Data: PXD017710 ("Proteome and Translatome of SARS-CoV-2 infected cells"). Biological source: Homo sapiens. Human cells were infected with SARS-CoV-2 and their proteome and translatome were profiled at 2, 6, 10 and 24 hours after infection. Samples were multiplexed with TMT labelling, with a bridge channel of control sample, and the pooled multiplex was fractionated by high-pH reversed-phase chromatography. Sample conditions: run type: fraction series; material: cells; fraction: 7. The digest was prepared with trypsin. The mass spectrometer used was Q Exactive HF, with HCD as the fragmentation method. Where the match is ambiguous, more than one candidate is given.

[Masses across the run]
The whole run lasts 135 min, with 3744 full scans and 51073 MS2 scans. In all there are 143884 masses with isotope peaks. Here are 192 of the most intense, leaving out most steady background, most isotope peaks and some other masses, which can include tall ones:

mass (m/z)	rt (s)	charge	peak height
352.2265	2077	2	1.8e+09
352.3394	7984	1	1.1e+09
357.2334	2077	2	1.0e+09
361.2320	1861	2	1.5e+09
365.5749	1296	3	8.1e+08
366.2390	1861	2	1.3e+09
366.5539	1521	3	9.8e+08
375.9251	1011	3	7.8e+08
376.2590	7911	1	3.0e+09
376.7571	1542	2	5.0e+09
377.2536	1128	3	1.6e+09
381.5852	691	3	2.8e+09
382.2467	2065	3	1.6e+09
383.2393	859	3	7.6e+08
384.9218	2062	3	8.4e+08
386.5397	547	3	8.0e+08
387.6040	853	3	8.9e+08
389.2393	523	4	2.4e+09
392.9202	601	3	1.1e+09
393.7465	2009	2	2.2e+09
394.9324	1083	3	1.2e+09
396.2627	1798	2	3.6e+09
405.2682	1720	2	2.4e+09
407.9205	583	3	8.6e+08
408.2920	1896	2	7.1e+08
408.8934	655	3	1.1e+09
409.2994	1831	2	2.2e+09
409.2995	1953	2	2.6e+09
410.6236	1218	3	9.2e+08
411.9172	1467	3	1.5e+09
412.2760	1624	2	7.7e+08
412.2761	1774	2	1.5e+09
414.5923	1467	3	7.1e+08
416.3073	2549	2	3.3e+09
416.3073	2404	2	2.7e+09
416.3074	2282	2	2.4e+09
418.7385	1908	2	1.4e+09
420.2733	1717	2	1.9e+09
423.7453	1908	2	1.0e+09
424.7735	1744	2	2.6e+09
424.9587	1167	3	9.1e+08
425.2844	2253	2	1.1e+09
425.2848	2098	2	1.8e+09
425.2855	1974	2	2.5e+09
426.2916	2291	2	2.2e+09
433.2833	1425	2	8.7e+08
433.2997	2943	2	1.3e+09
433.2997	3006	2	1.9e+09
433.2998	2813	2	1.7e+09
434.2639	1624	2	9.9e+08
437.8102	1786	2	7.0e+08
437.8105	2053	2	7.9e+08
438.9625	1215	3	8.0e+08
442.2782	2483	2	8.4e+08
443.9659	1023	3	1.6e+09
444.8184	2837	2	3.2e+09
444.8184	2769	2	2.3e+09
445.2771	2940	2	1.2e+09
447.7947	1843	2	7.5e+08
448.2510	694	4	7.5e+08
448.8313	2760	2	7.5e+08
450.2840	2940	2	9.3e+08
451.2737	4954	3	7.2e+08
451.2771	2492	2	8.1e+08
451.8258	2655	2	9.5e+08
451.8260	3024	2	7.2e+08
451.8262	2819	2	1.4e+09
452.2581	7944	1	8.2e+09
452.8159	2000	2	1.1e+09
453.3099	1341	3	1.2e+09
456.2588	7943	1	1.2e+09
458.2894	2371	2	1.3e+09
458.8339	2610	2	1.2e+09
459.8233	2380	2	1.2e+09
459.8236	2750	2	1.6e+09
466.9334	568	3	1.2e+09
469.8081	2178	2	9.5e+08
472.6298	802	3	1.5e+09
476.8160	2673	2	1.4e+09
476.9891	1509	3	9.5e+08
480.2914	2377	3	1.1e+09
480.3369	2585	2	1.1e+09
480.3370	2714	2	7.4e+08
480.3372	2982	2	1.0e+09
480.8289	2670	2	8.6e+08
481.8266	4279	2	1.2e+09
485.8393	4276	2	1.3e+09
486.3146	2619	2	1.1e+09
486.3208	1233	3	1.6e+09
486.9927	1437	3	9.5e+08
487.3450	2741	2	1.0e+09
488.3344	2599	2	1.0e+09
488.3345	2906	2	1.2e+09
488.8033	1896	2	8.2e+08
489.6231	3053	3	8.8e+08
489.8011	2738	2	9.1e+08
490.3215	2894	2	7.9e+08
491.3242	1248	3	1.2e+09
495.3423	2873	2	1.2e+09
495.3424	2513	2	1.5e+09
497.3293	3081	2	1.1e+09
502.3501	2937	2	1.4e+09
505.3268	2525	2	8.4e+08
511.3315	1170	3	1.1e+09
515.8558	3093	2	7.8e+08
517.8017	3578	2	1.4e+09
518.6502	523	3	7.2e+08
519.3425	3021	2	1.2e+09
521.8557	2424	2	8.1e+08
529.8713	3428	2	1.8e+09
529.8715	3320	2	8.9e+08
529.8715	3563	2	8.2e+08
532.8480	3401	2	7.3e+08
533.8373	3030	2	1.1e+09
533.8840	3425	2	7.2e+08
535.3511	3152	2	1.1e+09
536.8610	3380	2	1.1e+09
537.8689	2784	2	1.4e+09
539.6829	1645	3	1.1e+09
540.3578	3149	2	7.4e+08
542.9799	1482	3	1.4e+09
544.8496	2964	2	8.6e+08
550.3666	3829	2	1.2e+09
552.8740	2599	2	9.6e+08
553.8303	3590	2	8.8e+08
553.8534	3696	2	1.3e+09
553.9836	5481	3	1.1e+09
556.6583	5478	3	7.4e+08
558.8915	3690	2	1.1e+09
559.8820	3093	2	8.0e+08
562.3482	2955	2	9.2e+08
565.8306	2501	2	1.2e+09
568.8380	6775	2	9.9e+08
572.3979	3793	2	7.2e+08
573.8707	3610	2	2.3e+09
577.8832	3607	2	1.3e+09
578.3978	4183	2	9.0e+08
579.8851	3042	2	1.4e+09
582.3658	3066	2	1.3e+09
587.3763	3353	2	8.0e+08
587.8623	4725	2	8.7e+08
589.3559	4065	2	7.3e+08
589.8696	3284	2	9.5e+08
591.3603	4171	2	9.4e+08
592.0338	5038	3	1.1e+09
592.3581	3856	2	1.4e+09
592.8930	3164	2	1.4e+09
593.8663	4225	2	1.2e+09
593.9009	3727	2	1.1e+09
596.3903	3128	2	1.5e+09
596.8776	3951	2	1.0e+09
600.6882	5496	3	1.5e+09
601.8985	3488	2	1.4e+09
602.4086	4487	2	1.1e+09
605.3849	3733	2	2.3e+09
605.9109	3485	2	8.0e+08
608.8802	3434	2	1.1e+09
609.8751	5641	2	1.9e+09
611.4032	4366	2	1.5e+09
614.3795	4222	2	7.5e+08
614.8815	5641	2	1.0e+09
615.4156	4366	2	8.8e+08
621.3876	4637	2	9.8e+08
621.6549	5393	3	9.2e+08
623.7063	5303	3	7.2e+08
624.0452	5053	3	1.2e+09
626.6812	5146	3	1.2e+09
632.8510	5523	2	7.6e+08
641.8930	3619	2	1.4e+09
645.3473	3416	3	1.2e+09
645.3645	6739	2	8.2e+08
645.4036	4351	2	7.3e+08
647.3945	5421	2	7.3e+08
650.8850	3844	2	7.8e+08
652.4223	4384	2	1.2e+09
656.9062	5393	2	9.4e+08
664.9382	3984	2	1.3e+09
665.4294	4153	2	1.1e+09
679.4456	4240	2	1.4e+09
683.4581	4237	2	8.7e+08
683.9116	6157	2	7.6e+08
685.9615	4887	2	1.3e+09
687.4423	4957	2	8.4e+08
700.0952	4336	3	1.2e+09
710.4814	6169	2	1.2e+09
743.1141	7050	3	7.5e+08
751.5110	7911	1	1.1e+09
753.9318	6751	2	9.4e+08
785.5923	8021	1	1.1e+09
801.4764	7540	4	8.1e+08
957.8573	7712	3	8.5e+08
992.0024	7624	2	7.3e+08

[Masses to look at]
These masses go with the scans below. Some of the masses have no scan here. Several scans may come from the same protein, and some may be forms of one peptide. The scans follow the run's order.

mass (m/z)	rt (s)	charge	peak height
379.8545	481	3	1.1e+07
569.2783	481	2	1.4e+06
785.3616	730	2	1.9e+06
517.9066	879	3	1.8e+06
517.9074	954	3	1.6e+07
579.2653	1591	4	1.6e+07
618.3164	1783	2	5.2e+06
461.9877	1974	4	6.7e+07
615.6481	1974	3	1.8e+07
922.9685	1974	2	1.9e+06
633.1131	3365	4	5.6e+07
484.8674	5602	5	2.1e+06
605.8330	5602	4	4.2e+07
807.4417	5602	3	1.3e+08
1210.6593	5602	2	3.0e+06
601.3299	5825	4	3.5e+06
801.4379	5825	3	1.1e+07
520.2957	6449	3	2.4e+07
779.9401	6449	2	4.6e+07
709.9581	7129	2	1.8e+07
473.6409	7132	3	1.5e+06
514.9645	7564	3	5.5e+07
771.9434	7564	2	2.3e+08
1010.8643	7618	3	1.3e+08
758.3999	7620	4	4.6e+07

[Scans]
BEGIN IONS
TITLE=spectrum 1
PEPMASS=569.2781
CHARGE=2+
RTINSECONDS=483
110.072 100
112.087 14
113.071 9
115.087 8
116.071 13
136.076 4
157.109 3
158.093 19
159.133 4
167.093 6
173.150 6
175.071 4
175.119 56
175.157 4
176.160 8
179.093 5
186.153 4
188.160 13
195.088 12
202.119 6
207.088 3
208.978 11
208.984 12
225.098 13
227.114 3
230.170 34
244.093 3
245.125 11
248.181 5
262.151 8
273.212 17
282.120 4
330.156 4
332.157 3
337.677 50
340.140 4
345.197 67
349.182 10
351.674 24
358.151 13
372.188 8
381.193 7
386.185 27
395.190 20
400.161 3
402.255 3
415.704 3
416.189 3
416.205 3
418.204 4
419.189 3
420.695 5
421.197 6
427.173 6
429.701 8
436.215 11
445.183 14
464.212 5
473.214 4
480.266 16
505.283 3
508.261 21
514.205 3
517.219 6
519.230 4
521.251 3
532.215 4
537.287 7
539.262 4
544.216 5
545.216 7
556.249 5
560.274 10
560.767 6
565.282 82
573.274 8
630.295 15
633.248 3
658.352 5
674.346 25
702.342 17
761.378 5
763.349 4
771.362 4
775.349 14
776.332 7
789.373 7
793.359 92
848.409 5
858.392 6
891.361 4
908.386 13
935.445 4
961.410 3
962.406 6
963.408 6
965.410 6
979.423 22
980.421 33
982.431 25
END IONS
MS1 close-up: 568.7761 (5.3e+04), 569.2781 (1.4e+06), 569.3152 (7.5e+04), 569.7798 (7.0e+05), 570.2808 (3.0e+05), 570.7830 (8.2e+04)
Likeliest peptide: [+229.1629]-DYGHSSSR, near certain, 99%
Peak labels: imm(H) (110.072); imm(R-NH3) (112.087); imm(Y) (136.076); y1-H2O (157.109); y1-NH3 (158.093); int(GH-CO) (167.093); int(SS) (175.071); y1 (175.119); int(GH) (195.088); int(HS-H2O) (207.088); int(HS) (225.098); whole tag (230.170); y2-NH3 (245.125); y2 (262.151); int(GHS) (282.120); y3-NH3 (332.157); b1 (345.197); y3 (349.182); b4^2+ (351.674); int(YGH) (358.151); b5-H2O^2+ (386.185); b5^2+ (395.190); y4-H2O (418.204); y4-NH3 (419.189); b6-H2O^2+ (429.701); y4 (436.215); int(YGHS) (445.183); b7-H2O^2+ (473.214); a2 (480.266); b2 (508.261); a3 (537.287); y5-NH3 (556.249); precursor-H2O^2+ (560.274); precursor-NH3^2+ (560.767); b3 (565.282); y5 (573.274); y6 (630.295); a4 (674.346); b4 (702.342); a5 (761.378); b5-H2O (771.362); y7-H2O (775.349); y7-NH3 (776.332); b5 (789.373); y7 (793.359); b6-H2O (858.392)

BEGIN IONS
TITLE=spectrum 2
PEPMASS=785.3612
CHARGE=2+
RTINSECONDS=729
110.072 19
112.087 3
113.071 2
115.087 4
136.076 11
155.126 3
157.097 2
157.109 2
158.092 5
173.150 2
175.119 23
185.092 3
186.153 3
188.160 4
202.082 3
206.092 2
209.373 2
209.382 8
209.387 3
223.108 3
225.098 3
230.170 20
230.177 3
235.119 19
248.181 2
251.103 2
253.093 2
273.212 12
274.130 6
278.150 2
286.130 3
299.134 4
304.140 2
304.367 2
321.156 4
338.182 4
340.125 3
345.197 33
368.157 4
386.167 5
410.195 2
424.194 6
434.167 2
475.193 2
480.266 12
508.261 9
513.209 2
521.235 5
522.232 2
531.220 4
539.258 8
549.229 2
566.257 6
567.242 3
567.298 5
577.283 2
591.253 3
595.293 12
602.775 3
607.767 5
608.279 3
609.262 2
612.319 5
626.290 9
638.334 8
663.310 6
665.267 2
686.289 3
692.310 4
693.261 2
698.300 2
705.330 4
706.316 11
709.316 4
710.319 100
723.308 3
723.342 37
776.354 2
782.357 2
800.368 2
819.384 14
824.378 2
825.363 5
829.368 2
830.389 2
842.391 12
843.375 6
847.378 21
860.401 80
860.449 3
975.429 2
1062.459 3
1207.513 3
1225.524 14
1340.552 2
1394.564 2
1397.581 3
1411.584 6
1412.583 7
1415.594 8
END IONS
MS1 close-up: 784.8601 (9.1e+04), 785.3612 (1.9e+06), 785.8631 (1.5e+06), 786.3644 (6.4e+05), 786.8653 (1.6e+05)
Likeliest peptide: [+229.1629]-DYSDHPSGGSYR, near certain, 99%
Peak labels: imm(H) (110.072); imm(R-NH3) (112.087); imm(Y) (136.076); int(PS-CO) (157.097); y1-H2O (157.109); y1-NH3 (158.092); y1 (175.119); int(PS) (185.092); int(SGG) (202.082); int(YS-CO) (223.108); int(DH-CO) (225.098); whole tag (230.170); int(HP) (235.119); int(YS) (251.103); int(DH) (253.093); int(PSGG) (299.134); y2-NH3 (321.156); y2 (338.182); int(SDH) (340.125); b1 (345.197); int(PSGGS) (386.167); a2 (480.266); b2 (508.261); y5-NH3 (522.232); y5 (539.258); int(PSGGSY) (549.229); a3 (567.298); b3-H2O (577.283); b3 (595.293); b10-H2O^2+ (607.767); y6-H2O (608.279); y6-NH3 (609.262); y6 (626.290); b4-H2O (692.310); b11^2+ (698.300); y7-H2O (705.330); y7-NH3 (706.316); b4 (710.319); y7 (723.342); precursor-H2O^2+ (776.354); a5 (819.384); b5-H2O (829.368); y8-H2O (842.391); y8-NH3 (843.375); b5 (847.378); y8 (860.401); y9 (975.429); y10 (1062.459); y11-H2O (1207.513); y11 (1225.524)

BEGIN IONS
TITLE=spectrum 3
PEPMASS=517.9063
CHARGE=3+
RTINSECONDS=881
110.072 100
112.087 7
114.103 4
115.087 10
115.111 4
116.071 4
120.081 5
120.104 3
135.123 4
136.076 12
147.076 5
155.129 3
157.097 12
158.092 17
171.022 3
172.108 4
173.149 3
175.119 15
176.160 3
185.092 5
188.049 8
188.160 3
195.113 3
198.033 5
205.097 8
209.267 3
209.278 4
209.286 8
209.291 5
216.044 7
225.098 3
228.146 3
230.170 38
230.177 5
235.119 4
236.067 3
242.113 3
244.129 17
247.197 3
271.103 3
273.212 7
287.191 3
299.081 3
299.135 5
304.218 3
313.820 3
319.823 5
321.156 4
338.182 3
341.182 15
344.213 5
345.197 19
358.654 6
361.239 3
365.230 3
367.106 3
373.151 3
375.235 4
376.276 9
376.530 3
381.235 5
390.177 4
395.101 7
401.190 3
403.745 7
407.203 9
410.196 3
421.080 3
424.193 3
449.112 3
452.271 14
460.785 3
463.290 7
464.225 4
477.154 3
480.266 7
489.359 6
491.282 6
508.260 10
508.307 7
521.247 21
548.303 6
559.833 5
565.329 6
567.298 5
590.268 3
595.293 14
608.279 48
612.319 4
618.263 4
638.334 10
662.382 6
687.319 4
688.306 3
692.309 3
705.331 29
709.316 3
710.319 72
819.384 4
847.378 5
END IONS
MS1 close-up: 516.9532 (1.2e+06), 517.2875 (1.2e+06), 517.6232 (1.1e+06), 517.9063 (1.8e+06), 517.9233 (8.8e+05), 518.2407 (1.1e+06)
Relative to scan 2, this peptide measures about 18.01 Da lighter. Shared peaks include scan 2's b1, b2, b3, b4, b5, y1 and y2. Shifted by that mass: scan 2's y5 to 521.247, y6 to 608.279, y7 to 705.331.
Likeliest peptide: [+229.1629]-DYSDHPSGGS[-18.0106]YR, very likely, 90%
Peak labels: imm(H) (110.072); imm(R-NH3) (112.087); imm(Y) (136.076); int(PS-CO) (157.097); y1-NH3 (158.092); y1 (175.119); int(PS) (185.092); whole tag (230.170); int(HP) (235.119); int(PSG) (242.113); int(SGGS[-18.0106]) (271.103); int(PSGG) (299.135); y2-NH3 (321.156); y2 (338.182); b1 (345.197); y3-NH3 (390.177); y3 (407.203); b5^2+ (424.193); y4 (464.225); a2 (480.266); b2 (508.260); y5 (521.247); a3 (567.298); y6-H2O (590.268); b3 (595.293); y6 (608.279); y7-H2O (687.319); y7-NH3 (688.306); b4-H2O (692.309); y7 (705.331); b4 (710.319); a5 (819.384); b5 (847.378)

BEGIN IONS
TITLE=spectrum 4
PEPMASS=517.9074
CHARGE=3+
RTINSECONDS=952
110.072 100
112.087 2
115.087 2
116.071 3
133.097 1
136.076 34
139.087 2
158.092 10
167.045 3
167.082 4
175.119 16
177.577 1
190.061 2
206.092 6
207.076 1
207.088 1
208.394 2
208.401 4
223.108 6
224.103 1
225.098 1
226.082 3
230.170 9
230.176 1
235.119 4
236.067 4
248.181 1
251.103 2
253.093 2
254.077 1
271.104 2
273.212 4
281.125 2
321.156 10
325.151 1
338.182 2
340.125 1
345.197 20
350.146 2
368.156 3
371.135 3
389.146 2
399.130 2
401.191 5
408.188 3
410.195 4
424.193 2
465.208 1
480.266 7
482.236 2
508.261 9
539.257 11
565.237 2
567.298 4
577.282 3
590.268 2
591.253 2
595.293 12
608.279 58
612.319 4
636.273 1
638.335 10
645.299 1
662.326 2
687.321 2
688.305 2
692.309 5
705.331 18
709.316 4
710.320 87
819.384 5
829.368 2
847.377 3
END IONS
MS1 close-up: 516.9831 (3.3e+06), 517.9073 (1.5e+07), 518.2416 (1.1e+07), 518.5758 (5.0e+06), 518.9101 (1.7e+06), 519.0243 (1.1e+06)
Same precursor as scan 3. A modification may sit on another residue here, which would move the fragments between the two sites. The peaks in common include scan 3's b3, b4, b5, b5^2+, y1, y2, y6 and y7.
Likeliest peptide: [+229.1629]-DYSDHPS[-18.0106]GGSYR, very likely, 90%
Peak labels: imm(H) (110.072); imm(R-NH3) (112.087); imm(Y) (136.076); int(PS[-18.0106]-CO) (139.087); y1-NH3 (158.092); int(PS[-18.0106]) (167.082); y1 (175.119); int(PS[-18.0106]G-H2O) (206.092); int(YS-CO) (223.108); int(PS[-18.0106]G) (224.103); int(DH-CO) (225.098); whole tag (230.170); int(HP) (235.119); int(YS) (251.103); int(DH) (253.093); int(S[-18.0106]GGS) (271.104); int(PS[-18.0106]GG) (281.125); y2-NH3 (321.156); y2 (338.182); int(SDH) (340.125); b1 (345.197); int(DHP) (350.146); int(PS[-18.0106]GGS) (368.156); y3-NH3 (408.188); b5^2+ (424.193); y4-NH3 (465.208); a2 (480.266); y4 (482.236); b2 (508.261); y5 (539.257); a3 (567.298); b3-H2O (577.282); y6-H2O (590.268); y6-NH3 (591.253); b3 (595.293); y6 (608.279); y7-H2O (687.321); y7-NH3 (688.305); b4-H2O (692.309); y7 (705.331); b4 (710.320); a5 (819.384); b5-H2O (829.368); b5 (847.377)

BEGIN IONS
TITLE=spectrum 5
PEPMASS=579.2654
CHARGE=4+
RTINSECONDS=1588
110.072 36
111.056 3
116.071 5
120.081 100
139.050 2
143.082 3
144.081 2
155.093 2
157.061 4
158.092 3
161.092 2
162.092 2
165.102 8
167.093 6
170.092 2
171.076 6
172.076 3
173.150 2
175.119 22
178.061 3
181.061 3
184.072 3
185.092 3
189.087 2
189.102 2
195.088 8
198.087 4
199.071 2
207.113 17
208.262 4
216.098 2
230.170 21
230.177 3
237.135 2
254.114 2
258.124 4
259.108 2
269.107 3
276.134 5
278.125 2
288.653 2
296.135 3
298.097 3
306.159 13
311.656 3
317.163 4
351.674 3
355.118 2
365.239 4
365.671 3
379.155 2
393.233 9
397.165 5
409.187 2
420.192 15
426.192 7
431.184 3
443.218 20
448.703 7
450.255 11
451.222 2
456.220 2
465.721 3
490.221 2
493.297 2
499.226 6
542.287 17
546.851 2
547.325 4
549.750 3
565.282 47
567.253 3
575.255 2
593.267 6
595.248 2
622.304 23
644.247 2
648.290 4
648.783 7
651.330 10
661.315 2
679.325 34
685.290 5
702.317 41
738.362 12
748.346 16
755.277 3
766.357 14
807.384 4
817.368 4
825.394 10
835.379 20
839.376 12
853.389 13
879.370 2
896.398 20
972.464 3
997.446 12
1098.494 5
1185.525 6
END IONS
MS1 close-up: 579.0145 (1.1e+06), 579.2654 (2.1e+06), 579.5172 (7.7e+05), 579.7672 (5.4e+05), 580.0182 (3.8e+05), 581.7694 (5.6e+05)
Likeliest peptide: unidentified

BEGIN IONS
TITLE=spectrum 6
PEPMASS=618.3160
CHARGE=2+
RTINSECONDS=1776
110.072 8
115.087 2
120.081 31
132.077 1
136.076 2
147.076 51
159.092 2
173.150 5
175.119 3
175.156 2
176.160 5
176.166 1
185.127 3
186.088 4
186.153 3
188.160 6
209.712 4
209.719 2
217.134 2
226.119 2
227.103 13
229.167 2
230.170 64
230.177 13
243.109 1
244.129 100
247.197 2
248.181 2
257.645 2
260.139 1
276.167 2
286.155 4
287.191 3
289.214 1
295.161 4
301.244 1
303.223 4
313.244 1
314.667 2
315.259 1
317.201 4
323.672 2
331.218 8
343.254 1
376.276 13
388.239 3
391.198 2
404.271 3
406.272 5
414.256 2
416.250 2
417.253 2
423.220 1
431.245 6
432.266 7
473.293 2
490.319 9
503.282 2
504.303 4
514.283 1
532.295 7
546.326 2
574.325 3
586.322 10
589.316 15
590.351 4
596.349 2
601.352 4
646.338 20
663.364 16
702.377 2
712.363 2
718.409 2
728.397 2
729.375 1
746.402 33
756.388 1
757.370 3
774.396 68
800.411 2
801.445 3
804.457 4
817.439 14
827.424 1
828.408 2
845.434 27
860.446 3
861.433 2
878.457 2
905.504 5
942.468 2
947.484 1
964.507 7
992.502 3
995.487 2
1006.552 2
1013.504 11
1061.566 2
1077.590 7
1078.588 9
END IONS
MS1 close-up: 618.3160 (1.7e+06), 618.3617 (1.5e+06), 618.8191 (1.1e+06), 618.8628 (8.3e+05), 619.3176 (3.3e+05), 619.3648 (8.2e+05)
Likeliest peptide: [+229.1629]-SNTGGQAFPQ, near certain, 99%
Peak labels: imm(F) (120.081); y1 (147.076); int(GQ) (186.088); y2-H2O (226.119); y2-NH3 (227.103); whole tag (230.170); int(GGQ) (243.109); y2 (244.129); b1 (317.201); y3 (391.198); b2 (431.245); a3 (504.303); b3-H2O (514.283); b3 (532.295); b4 (589.316); b5 (646.338); a6 (746.402); b6-H2O (756.388); b6-NH3 (757.370); b6 (774.396); a7 (817.439); b7-H2O (827.424); b7-NH3 (828.408); b7 (845.434); a8 (964.507); b8 (992.502)

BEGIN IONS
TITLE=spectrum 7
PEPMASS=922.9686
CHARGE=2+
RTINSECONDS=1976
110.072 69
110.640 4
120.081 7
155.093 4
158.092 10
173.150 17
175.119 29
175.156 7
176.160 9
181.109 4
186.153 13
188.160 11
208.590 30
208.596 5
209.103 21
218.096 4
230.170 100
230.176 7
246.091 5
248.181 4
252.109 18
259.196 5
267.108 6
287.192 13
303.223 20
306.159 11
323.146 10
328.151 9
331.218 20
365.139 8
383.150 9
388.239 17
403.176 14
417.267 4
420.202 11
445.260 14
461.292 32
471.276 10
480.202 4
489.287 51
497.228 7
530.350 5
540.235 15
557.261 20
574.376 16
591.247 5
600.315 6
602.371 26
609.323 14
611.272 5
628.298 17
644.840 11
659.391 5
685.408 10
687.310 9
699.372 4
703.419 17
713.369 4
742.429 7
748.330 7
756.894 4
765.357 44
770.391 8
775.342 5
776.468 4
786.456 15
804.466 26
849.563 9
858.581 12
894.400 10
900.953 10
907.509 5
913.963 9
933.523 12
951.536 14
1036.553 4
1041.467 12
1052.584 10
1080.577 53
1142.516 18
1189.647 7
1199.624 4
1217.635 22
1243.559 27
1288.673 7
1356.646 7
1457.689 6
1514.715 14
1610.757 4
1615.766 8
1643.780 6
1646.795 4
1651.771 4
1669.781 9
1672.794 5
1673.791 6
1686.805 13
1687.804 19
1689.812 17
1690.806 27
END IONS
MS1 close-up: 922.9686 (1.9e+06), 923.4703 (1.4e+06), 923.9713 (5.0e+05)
Likeliest peptide: [+229.1629]-TGTITTFEHAHNMR, near certain, 99%
Peak labels: imm(H) (110.072); imm(F) (120.081); y1-NH3 (158.092); y1 (175.119); int(HA-CO) (181.109); int(HA) (209.103); int(NM-CO) (218.096); whole tag (230.170); int(NM) (246.091); int(HN) (252.109); int(EH) (267.108); a1 (303.223); y2 (306.159); int(AHN) (323.146); b1 (331.218); int(HNM) (383.150); b2 (388.239); y3-NH3 (403.176); y3 (420.202); a3 (461.292); b3-H2O (471.276); b3 (489.287); y4-NH3 (540.235); y4 (557.261); a4 (574.376); b9-H2O^2+ (600.315); b4 (602.371); b9^2+ (609.323); y5-NH3 (611.272); y5 (628.298); b10^2+ (644.840); b5-H2O (685.408); b5 (703.419); b11^2+ (713.369); y6-NH3 (748.330); y6 (765.357); b12^2+ (770.391); a6 (776.468); b6-H2O (786.456); b6 (804.466); y7 (894.400); precursor-H2O^2+ (913.963); b7-H2O (933.523); b7 (951.536); y8 (1041.467); a8 (1052.584); b8 (1080.577); y9 (1142.516); a9 (1189.647); b9-H2O (1199.624); b9 (1217.635); y10 (1243.559); b10 (1288.673); y11 (1356.646); y12 (1457.689); y13 (1514.715)

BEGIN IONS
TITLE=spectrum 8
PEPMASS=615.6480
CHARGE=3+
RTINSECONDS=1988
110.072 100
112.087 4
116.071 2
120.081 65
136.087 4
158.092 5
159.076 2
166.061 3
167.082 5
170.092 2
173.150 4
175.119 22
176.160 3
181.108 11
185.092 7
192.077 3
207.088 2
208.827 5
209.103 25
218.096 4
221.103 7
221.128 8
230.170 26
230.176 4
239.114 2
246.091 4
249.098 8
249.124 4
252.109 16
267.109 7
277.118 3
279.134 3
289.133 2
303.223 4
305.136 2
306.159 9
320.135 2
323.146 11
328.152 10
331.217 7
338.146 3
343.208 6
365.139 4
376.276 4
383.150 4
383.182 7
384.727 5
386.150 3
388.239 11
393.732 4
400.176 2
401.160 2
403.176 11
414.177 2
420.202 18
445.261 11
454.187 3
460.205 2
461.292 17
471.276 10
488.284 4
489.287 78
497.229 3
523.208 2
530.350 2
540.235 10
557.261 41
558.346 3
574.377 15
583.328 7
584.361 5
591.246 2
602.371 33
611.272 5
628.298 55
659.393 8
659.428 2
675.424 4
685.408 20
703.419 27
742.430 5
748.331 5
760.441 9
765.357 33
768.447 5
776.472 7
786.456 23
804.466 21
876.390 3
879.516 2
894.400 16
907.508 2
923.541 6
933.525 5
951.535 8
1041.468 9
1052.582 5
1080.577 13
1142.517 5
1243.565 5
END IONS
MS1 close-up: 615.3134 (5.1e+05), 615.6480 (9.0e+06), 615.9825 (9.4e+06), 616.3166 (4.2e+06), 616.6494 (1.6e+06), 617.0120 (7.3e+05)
Same neutral mass as scan 7, at another charge and at about the same time. The peaks in common include scan 7's y3, y4, y5, y6, y7, y8, y9 and y10.
Likeliest peptide: [+229.1629]-TGTITTFEHAHNMR, near certain, 99%
Peak labels: imm(H) (110.072); imm(R-NH3) (112.087); imm(F) (120.081); y1-NH3 (158.092); int(GT) (159.076); y1 (175.119); int(HA-CO) (181.108); int(HA) (209.103); int(NM-CO) (218.096); int(TF-CO) (221.128); whole tag (230.170); int(EH-CO) (239.114); int(NM) (246.091); int(EH-H2O) (249.098); int(TF) (249.124); int(HN) (252.109); int(EH) (267.109); int(FE) (277.118); y4^2+ (279.134); y2-NH3 (289.133); a1 (303.223); y2 (306.159); int(EHA-H2O) (320.135); int(AHN) (323.146); b1 (331.217); int(EHA) (338.146); int(HNM) (383.150); y6^2+ (383.182); b2 (388.239); y3-NH3 (403.176); int(FEH) (414.177); y3 (420.202); int(AHNM) (454.187); int(HAHN) (460.205); a3 (461.292); b3-H2O (471.276); b3 (489.287); y4-NH3 (540.235); y4 (557.261); a4 (574.377); b4-H2O (584.361); b4 (602.371); y5-NH3 (611.272); y5 (628.298); a5 (675.424); b5-H2O (685.408); b5 (703.419); y6-NH3 (748.331); y6 (765.357); a6 (776.472); b6-H2O (786.456); b6 (804.466); y7-H2O (876.390); y7 (894.400); a7 (923.541); b7-H2O (933.525); b7 (951.535); y8 (1041.468); a8 (1052.582); b8 (1080.577); y9 (1142.517); y10 (1243.565)

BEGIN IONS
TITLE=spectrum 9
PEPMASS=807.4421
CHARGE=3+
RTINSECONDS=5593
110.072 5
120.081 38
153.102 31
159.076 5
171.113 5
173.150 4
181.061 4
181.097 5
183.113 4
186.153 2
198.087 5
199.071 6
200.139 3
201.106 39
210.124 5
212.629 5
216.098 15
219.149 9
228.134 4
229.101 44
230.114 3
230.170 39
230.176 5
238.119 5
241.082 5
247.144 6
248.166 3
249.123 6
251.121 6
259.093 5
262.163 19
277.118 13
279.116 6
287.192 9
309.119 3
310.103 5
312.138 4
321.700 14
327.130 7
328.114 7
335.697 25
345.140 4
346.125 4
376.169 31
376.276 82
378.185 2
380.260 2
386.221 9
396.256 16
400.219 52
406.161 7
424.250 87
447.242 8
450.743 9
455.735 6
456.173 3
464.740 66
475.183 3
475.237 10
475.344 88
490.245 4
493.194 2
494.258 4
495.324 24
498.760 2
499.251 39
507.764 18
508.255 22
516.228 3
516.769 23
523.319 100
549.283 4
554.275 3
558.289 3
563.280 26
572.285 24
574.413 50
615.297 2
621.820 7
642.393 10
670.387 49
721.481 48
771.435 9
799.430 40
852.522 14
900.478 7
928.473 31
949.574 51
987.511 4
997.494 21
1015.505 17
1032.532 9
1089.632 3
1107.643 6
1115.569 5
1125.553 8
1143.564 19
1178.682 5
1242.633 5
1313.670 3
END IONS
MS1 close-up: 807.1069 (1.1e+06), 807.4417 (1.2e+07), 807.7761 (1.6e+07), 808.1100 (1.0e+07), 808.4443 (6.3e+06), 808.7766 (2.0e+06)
Likeliest peptide: [+229.1629]-GHVFEESQVAGTPMFVVK[+229.1629], near certain, 99%
Peak labels: imm(H) (110.072); imm(F) (120.081); int(GT) (159.076); int(VA) (171.113); int(SQ-H2O) (198.087); int(QV-CO) (200.139); int(PM-CO) (201.106); b2^2+ (212.629); int(SQ) (216.098); int(VF-CO) (219.149); int(QV) (228.134); int(PM) (229.101); int(AGT) (230.114); whole tag (230.170); int(EE-H2O) (241.082); int(VF) (247.144); int(FE-CO) (249.123); int(MF-CO) (251.121); int(EE) (259.093); b3^2+ (262.163); int(FE) (277.118); int(MF) (279.116); b1 (287.192); int(ESQ-H2O) (327.130); int(EES-H2O) (328.114); b4^2+ (335.697); int(ESQ) (345.140); int(EES) (346.125); int(PMF) (376.169); y1 (376.276); int(MFV) (378.185); a2 (396.256); b5^2+ (400.219); int(FEE) (406.161); b2 (424.250); b6-H2O^2+ (455.735); b6^2+ (464.740); int(PMFV) (475.237); y2 (475.344); int(FEES) (493.194); a3 (495.324); b7-H2O^2+ (499.251); b7^2+ (508.255); b3 (523.319); b8-H2O^2+ (563.280); b8^2+ (572.285); y3 (574.413); b9^2+ (621.820); a4 (642.393); b4 (670.387); y4 (721.481); a5 (771.435); b5 (799.430); y5 (852.522); a6 (900.478); b6 (928.473); y6 (949.574); a7 (987.511); b7-H2O (997.494); b7 (1015.505); y8-H2O (1089.632); y8 (1107.643); a8 (1115.569); b8-H2O (1125.553); b8 (1143.564); y9 (1178.682); b9 (1242.633); b10 (1313.670)

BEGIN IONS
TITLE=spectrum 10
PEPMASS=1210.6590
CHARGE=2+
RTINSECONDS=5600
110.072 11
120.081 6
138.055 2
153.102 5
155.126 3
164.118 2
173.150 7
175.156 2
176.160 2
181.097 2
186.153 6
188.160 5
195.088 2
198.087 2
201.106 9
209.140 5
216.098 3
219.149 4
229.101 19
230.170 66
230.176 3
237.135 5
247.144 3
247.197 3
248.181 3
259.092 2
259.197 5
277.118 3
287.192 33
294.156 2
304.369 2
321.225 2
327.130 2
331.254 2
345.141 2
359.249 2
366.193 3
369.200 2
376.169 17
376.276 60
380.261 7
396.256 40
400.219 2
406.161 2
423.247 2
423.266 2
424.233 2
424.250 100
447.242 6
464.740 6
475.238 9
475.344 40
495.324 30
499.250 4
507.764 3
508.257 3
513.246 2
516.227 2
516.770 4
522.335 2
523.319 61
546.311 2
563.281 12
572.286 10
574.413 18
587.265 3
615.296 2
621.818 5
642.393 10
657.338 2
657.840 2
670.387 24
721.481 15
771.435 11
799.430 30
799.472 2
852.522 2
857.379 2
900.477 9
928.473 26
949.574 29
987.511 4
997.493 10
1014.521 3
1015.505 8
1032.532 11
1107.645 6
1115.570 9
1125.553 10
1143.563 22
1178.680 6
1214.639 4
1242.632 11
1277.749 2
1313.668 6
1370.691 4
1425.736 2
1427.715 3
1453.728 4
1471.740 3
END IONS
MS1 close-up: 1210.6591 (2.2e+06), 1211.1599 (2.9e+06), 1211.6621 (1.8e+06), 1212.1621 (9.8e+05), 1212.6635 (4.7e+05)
The same neutral mass as scan 9, at another charge and at about the same time. Recurring here: that scan's y1, y2, y3, y4, y5, y6, y8 and y9.
Likeliest peptide: [+229.1629]-GHVFEESQVAGTPMFVVK[+229.1629], near certain, 99%
Peak labels: imm(H) (110.072); imm(F) (120.081); int(SQ-H2O) (198.087); int(PM-CO) (201.106); int(HV-CO) (209.140); int(SQ) (216.098); int(VF-CO) (219.149); int(PM) (229.101); whole tag (230.170); int(HV) (237.135); int(VF) (247.144); int(EE) (259.092); a1 (259.197); int(FE) (277.118); b1 (287.192); int(ESQ-H2O) (327.130); int(ESQ) (345.141); y1-NH3 (359.249); int(PMF) (376.169); y1 (376.276); a2 (396.256); int(FEE) (406.161); b2 (424.250); int(PMFV) (475.238); y2 (475.344); a3 (495.324); int(HVFE) (513.246); b3 (523.319); y3 (574.413); b9^2+ (621.818); a4 (642.393); b10^2+ (657.338); b10^2+ isotope (657.840); b4 (670.387); y4 (721.481); a5 (771.435); b5 (799.430); y5 (852.522); a6 (900.477); b6 (928.473); y6 (949.574); a7 (987.511); b7-H2O (997.493); b7 (1015.505); y8 (1107.645); a8 (1115.570); b8-H2O (1125.553); b8 (1143.563); y9 (1178.680); a9 (1214.639); b9 (1242.632); y10 (1277.749); b10 (1313.668); b11 (1370.691); b12-H2O (1453.728); b12 (1471.740)

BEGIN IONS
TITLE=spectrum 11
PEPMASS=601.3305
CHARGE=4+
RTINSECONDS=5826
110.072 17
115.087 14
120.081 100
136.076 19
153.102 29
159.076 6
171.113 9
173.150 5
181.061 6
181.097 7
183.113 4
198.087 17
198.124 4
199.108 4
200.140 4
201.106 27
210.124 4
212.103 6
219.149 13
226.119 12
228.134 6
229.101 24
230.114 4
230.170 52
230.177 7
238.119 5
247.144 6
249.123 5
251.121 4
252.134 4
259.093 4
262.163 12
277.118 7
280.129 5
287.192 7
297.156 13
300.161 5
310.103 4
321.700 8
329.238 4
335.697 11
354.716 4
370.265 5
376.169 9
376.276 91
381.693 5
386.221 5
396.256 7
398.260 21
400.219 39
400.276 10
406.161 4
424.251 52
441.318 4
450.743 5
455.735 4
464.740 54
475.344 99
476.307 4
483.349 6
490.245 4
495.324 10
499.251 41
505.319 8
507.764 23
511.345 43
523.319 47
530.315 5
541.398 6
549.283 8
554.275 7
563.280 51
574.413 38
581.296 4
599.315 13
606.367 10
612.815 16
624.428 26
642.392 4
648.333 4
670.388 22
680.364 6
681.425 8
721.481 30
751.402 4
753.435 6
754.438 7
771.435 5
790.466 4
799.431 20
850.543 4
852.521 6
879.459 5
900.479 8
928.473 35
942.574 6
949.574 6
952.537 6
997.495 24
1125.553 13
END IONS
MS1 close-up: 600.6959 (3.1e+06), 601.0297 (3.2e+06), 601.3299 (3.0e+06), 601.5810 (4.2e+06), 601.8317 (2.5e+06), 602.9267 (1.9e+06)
Compared with scan 10, this peptide measures about 18.01 Da lighter. The peaks in common include that scan's b5, b6, y1, y2, y3, y4, y5 and y6. Shifted by that mass, divided by the ion's charge: scan 10's b7 to 997.495, b8 to 1125.553, b9^2+ to 612.815, b10^2+ to 648.333.
Likeliest peptide: [+229.1629]-GHVFEES[-18.0106]QVAGTPMFVVK[+229.1629], very likely, 90%
Peak labels: imm(H) (110.072); imm(F) (120.081); int(GT) (159.076); int(VA) (171.113); int(TP-H2O) (181.097); int(S[-18.0106]Q) (198.087); int(TP) (199.108); int(QV-CO) (200.140); int(PM-CO) (201.106); int(AGT-H2O) (212.103); int(VF-CO) (219.149); int(QV) (228.134); int(PM) (229.101); int(AGT) (230.114); whole tag (230.170); int(VF) (247.144); int(FE-CO) (249.123); int(EE) (259.093); b3^2+ (262.163); int(FE) (277.118); b1 (287.192); int(S[-18.0106]QV) (297.156); b4^2+ (335.697); int(PMF) (376.169); y1 (376.276); a2 (396.256); b5^2+ (400.219); int(FEE) (406.161); b2 (424.251); b6-H2O^2+ (455.735); b6^2+ (464.740); y2 (475.344); b7-H2O^2+ (490.245); a3 (495.324); b7^2+ (499.251); b3 (523.319); b8-H2O^2+ (554.275); b8^2+ (563.280); y3 (574.413); b9^2+ (612.815); a4 (642.392); b10^2+ (648.333); b4 (670.388); y4 (721.481); a5 (771.435); b5 (799.431); y5 (852.521); a6 (900.479); b6 (928.473); y6 (949.574); b7 (997.495); b8 (1125.553)

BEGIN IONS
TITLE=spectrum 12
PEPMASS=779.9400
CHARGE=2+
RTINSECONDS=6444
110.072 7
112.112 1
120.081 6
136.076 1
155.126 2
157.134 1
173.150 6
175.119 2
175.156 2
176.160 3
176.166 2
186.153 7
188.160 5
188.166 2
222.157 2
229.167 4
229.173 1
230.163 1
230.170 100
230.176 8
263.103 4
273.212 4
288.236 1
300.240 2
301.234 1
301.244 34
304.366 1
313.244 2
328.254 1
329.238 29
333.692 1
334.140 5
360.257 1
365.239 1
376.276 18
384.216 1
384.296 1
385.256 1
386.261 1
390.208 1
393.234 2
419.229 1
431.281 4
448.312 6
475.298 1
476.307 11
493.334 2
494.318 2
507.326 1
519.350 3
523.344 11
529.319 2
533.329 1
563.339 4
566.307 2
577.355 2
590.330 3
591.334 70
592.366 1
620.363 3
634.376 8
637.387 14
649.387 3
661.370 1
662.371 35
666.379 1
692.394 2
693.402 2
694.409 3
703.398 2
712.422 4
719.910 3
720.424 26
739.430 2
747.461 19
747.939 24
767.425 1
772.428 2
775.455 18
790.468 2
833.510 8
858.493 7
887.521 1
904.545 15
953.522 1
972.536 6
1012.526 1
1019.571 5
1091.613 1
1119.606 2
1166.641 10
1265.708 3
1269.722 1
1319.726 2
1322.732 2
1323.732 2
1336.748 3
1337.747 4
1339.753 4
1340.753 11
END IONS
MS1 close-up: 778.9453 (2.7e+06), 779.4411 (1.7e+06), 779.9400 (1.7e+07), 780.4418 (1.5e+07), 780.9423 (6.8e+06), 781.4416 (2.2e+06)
Likeliest peptide: [+229.1629]-VFDAIM[+15.9949]NFK[+229.1629], near certain, 99%
Peak labels: imm(F) (120.081); whole tag (230.170); a1 (301.244); b1 (329.238); int(FDA) (334.140); y1 (376.276); a2 (448.312); b2 (476.307); y2 (523.344); a3 (563.339); b3 (591.334); y3-NH3 (620.363); a4 (634.376); y3 (637.387); b4 (662.371); y4-CH4SO (720.424); a5 (747.461); precursor-CH4SO^2+ (747.939); b5 (775.455); y5-CH4SO (833.510); b6-CH4SO (858.493); y6-CH4SO (904.545); b7-CH4SO (972.536); y7-CH4SO (1019.571); b8-CH4SO (1119.606); y8-CH4SO (1166.641)

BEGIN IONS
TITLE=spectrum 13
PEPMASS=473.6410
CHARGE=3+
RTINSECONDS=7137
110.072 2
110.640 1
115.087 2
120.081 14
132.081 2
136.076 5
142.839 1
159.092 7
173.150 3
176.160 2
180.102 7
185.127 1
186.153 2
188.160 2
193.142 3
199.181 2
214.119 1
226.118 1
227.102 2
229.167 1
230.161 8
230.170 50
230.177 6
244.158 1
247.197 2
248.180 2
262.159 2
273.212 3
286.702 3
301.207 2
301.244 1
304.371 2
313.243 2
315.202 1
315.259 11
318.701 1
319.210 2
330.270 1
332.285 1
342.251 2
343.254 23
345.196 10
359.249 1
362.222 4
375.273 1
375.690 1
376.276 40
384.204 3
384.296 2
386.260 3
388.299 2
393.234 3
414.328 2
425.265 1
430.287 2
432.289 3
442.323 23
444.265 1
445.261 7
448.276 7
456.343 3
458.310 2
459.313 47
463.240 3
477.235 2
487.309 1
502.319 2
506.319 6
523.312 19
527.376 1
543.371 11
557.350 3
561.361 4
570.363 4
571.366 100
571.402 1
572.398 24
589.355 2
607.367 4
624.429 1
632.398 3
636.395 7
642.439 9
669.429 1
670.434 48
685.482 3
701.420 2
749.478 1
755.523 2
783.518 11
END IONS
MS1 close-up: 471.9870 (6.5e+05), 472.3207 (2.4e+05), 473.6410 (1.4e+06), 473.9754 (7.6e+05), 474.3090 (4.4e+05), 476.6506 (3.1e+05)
Likeliest peptide: [+229.1629]-IVEVLLM[+15.9949]K[+229.1629], near certain, 99%
Peak labels: y2-CH4SO^2+ (230.161); whole tag (230.170); y2^2+ (262.159); y3-CH4SO^2+ (286.702); a1 (315.259); y3^2+ (318.701); b1 (343.254); y1-NH3 (359.249); y1 (376.276); a2 (414.328); b2 (442.323); y2-CH4SO (459.313); y2 (523.312); a3 (543.371); b3 (571.366); y3-CH4SO (572.398); y3 (636.395); a4 (642.439); b4 (670.434); y4-CH4SO (685.482); y4 (749.478); a5 (755.523); b5 (783.518)

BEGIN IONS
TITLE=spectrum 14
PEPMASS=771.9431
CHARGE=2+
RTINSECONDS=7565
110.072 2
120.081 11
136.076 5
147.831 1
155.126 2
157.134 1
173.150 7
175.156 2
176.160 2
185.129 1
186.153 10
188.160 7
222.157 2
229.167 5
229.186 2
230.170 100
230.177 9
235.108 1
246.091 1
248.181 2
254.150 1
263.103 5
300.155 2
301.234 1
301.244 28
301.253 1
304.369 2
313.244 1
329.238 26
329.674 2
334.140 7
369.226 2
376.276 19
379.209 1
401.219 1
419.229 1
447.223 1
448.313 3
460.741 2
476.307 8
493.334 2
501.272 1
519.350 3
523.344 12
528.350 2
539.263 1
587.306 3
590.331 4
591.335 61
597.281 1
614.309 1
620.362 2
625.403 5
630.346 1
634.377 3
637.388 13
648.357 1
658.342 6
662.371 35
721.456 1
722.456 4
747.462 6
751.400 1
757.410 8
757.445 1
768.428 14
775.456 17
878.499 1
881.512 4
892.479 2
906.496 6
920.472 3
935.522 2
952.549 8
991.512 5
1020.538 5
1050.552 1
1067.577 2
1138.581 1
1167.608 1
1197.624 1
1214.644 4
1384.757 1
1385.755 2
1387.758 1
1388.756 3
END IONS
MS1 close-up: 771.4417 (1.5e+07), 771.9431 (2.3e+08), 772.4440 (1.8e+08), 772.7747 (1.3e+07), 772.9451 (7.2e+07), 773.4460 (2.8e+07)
Compared with scan 12, the neutral mass is about 15.99 Da lighter. The peaks in common include scan 12's b1, b2, b3, b4, b5, y1, y2 and y3.
Likeliest peptide: [+229.1629]-VFDAIMNFK[+229.1629], near certain, 99%
Peak labels: imm(F) (120.081); int(AI-CO) (157.134); int(AI) (185.129); whole tag (230.170); int(FD-CO) (235.108); int(MN) (246.091); int(FD) (263.103); int(DAI) (300.155); a1 (301.244); b1 (329.238); int(FDA) (334.140); y1 (376.276); int(FDAI) (447.223); a2 (448.313); b2 (476.307); y2 (523.344); b3 (591.335); y3-NH3 (620.362); a4 (634.377); y3 (637.388); b4 (662.371); a5 (747.462); y4-NH3 (751.400); b5-H2O (757.445); y4 (768.428); b5 (775.456); a6 (878.499); y5 (881.512); b6 (906.496); y6-NH3 (935.522); y6 (952.549); b7 (1020.538); y7-NH3 (1050.552); y7 (1067.577); b8 (1167.608); y8-NH3 (1197.624); y8 (1214.644)

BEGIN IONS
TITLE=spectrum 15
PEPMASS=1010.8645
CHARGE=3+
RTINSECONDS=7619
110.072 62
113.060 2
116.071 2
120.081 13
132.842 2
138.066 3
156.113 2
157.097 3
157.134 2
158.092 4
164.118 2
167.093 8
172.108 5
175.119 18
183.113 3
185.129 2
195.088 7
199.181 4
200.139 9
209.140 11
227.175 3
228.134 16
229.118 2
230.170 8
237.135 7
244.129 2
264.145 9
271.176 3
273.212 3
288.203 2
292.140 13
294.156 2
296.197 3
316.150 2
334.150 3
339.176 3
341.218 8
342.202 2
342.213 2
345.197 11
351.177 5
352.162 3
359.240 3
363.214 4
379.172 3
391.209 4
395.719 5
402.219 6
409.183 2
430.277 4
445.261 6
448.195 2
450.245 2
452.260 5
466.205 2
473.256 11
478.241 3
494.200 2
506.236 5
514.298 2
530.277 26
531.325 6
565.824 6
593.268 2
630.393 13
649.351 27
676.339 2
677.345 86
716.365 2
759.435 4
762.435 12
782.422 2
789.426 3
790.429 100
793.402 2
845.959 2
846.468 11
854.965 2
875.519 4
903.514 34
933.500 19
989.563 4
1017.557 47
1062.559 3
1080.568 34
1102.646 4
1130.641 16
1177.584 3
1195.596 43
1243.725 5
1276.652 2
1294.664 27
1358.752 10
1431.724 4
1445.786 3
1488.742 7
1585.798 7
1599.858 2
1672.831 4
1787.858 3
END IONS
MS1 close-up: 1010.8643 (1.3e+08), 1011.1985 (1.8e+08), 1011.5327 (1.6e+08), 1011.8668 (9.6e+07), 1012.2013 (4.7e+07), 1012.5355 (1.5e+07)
Likeliest peptide: [+229.1629]-DGAGFLINLIDSPGHVDFSSEVTAALR, near certain, 99%
Peak labels: imm(H) (110.072); imm(F) (120.081); int(AL-CO) (157.134); y1-NH3 (158.092); int(GH-CO) (167.093); y1 (175.119); int(AL) (185.129); int(GH) (195.088); int(LI-CO) (199.181); int(IN-CO) (200.139); int(HV-CO) (209.140); int(LI) (227.175); int(IN) (228.134); int(ID) (229.118); whole tag (230.170); int(HV) (237.135); int(TAA) (244.129); y2-NH3 (271.176); y2 (288.203); int(PGH) (292.140); int(GHV) (294.156); int(IDS) (316.150); int(LIN) (341.218); int(LID) (342.202); y3-NH3 (342.213); b1 (345.197); int(HVD) (352.162); y3 (359.240); int(SPGH) (379.172); int(PGHV) (391.209); b2 (402.219); int(GHVD) (409.183); y4 (430.277); a3 (445.261); b3 (473.256); int(PGHVD) (506.236); y5-NH3 (514.298); b4 (530.277); y5 (531.325); y6 (630.393); a5 (649.351); b5 (677.345); y13^2+ (716.365); y7 (759.435); a6 (762.435); b6 (790.429); y15^2+ (793.402); y8 (846.468); a7 (875.519); b7 (903.514); y9 (933.500); a8 (989.563); b8 (1017.557); y10-H2O (1062.559); y10 (1080.568); a9 (1102.646); b9 (1130.641); y11-H2O (1177.584); y11 (1195.596); b10 (1243.725); y12-H2O (1276.652); y12 (1294.664); b11 (1358.752); y13 (1431.724); b12 (1445.786); y14 (1488.742); y15 (1585.798); b14 (1599.858); y16 (1672.831); y17 (1787.858)

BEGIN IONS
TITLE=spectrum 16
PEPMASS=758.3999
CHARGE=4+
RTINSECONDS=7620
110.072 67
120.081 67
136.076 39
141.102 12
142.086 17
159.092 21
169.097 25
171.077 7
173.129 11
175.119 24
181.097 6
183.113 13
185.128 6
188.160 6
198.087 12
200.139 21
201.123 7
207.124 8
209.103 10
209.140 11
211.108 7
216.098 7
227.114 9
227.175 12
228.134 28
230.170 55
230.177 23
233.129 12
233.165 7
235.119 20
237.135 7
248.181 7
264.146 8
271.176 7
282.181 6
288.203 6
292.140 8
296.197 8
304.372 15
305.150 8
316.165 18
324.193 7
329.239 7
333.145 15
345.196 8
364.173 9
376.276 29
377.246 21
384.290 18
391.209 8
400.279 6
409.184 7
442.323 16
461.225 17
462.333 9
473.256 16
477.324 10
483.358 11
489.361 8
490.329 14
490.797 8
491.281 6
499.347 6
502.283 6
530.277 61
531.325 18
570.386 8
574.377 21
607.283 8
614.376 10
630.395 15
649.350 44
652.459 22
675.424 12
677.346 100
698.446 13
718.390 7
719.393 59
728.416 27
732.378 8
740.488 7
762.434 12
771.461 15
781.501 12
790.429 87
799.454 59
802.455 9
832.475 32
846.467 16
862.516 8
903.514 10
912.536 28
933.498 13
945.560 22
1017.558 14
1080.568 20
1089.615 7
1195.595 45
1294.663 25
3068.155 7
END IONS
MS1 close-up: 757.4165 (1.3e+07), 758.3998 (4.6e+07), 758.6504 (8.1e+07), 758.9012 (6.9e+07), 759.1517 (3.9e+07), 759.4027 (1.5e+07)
The same neutral mass as scan 15, in a different charge state and at about the same time. The peaks in common include scan 15's y2, y5, y6, y8, y9, y10, y11 and y12.
Likeliest peptide: [+229.1629]-DGAGFLINLIDSPGHVDFSSEVTAALR, near certain, 99%
Peak labels: imm(H) (110.072); imm(F) (120.081); y1 (175.119); whole tag (230.170); y2-NH3 (271.176); y2 (288.203); int(PGH) (292.140); b1 (345.196); int(PGHV) (391.209); int(GHVD) (409.184); b3 (473.256); a4 (502.283); b4 (530.277); y5 (531.325); y6 (630.395); a5 (649.350); b5 (677.346); a6 (762.434); b6 (790.429); y8 (846.467); b7 (903.514); y9 (933.498); b8 (1017.558); y10 (1080.568); y11 (1195.595); y12 (1294.663)

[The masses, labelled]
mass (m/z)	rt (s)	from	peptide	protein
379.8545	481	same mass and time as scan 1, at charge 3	[+229.1629]-DYGHSSSR	RBMX (or a close relative)
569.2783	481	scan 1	[+229.1629]-DYGHSSSR	RBMX (or a close relative)
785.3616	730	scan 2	[+229.1629]-DYSDHPSGGSYR	RBMX (or a close relative)
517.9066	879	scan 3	[+229.1629]-DYSDHPSGGS[-18.0106]YR	RBMX (or a close relative)
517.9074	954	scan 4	[+229.1629]-DYSDHPS[-18.0106]GGSYR	RBMX (or a close relative)
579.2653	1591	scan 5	unassigned	-
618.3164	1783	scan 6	[+229.1629]-SNTGGQAFPQ	EEF2
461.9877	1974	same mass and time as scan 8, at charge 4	[+229.1629]-TGTITTFEHAHNMR	EEF2
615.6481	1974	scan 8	[+229.1629]-TGTITTFEHAHNMR	EEF2
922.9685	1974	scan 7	[+229.1629]-TGTITTFEHAHNMR	EEF2
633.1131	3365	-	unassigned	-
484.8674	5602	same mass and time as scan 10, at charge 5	[+229.1629]-GHVFEESQVAGTPMFVVK[+229.1629]	EEF2
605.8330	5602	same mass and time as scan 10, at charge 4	[+229.1629]-GHVFEESQVAGTPMFVVK[+229.1629]	EEF2
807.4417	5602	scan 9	[+229.1629]-GHVFEESQVAGTPMFVVK[+229.1629]	EEF2
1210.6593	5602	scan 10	[+229.1629]-GHVFEESQVAGTPMFVVK[+229.1629]	EEF2
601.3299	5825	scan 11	[+229.1629]-GHVFEES[-18.0106]QVAGTPMFVVK[+229.1629]	EEF2
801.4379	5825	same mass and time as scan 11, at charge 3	[+229.1629]-GHVFEES[-18.0106]QVAGTPMFVVK[+229.1629]	EEF2
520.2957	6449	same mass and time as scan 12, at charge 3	[+229.1629]-VFDAIM[+15.9949]NFK[+229.1629]	EEF2
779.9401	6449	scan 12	[+229.1629]-VFDAIM[+15.9949]NFK[+229.1629]	EEF2
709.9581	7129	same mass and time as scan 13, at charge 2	[+229.1629]-IVEVLLM[+15.9949]K[+229.1629]	RBMX (or a close relative)
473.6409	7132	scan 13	[+229.1629]-IVEVLLM[+15.9949]K[+229.1629]	RBMX (or a close relative)
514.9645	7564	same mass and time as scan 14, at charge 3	[+229.1629]-VFDAIMNFK[+229.1629]	EEF2
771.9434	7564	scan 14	[+229.1629]-VFDAIMNFK[+229.1629]	EEF2
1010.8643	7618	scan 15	[+229.1629]-DGAGFLINLIDSPGHVDFSSEVTAALR	EEF2
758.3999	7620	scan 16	[+229.1629]-DGAGFLINLIDSPGHVDFSSEVTAALR	EEF2

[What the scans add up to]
- Scans 1, 2, 3, 4 and 13: 3 peptides of RNA-binding motif protein, X chromosome (RBMX, P38159). These scans cover residues 34-41, 245-252 and 271-282 of its 391 residues. Each could also come from a close relative.
- Scans 6, 7, 8, 9, 10, 11, 12, 14, 15 and 16: 5 peptides of Elongation factor 2 (EEF2, P13639). These scans cover residues 94-120, 300-308, 482-495, 768-785 and 802-811 of its 858 residues.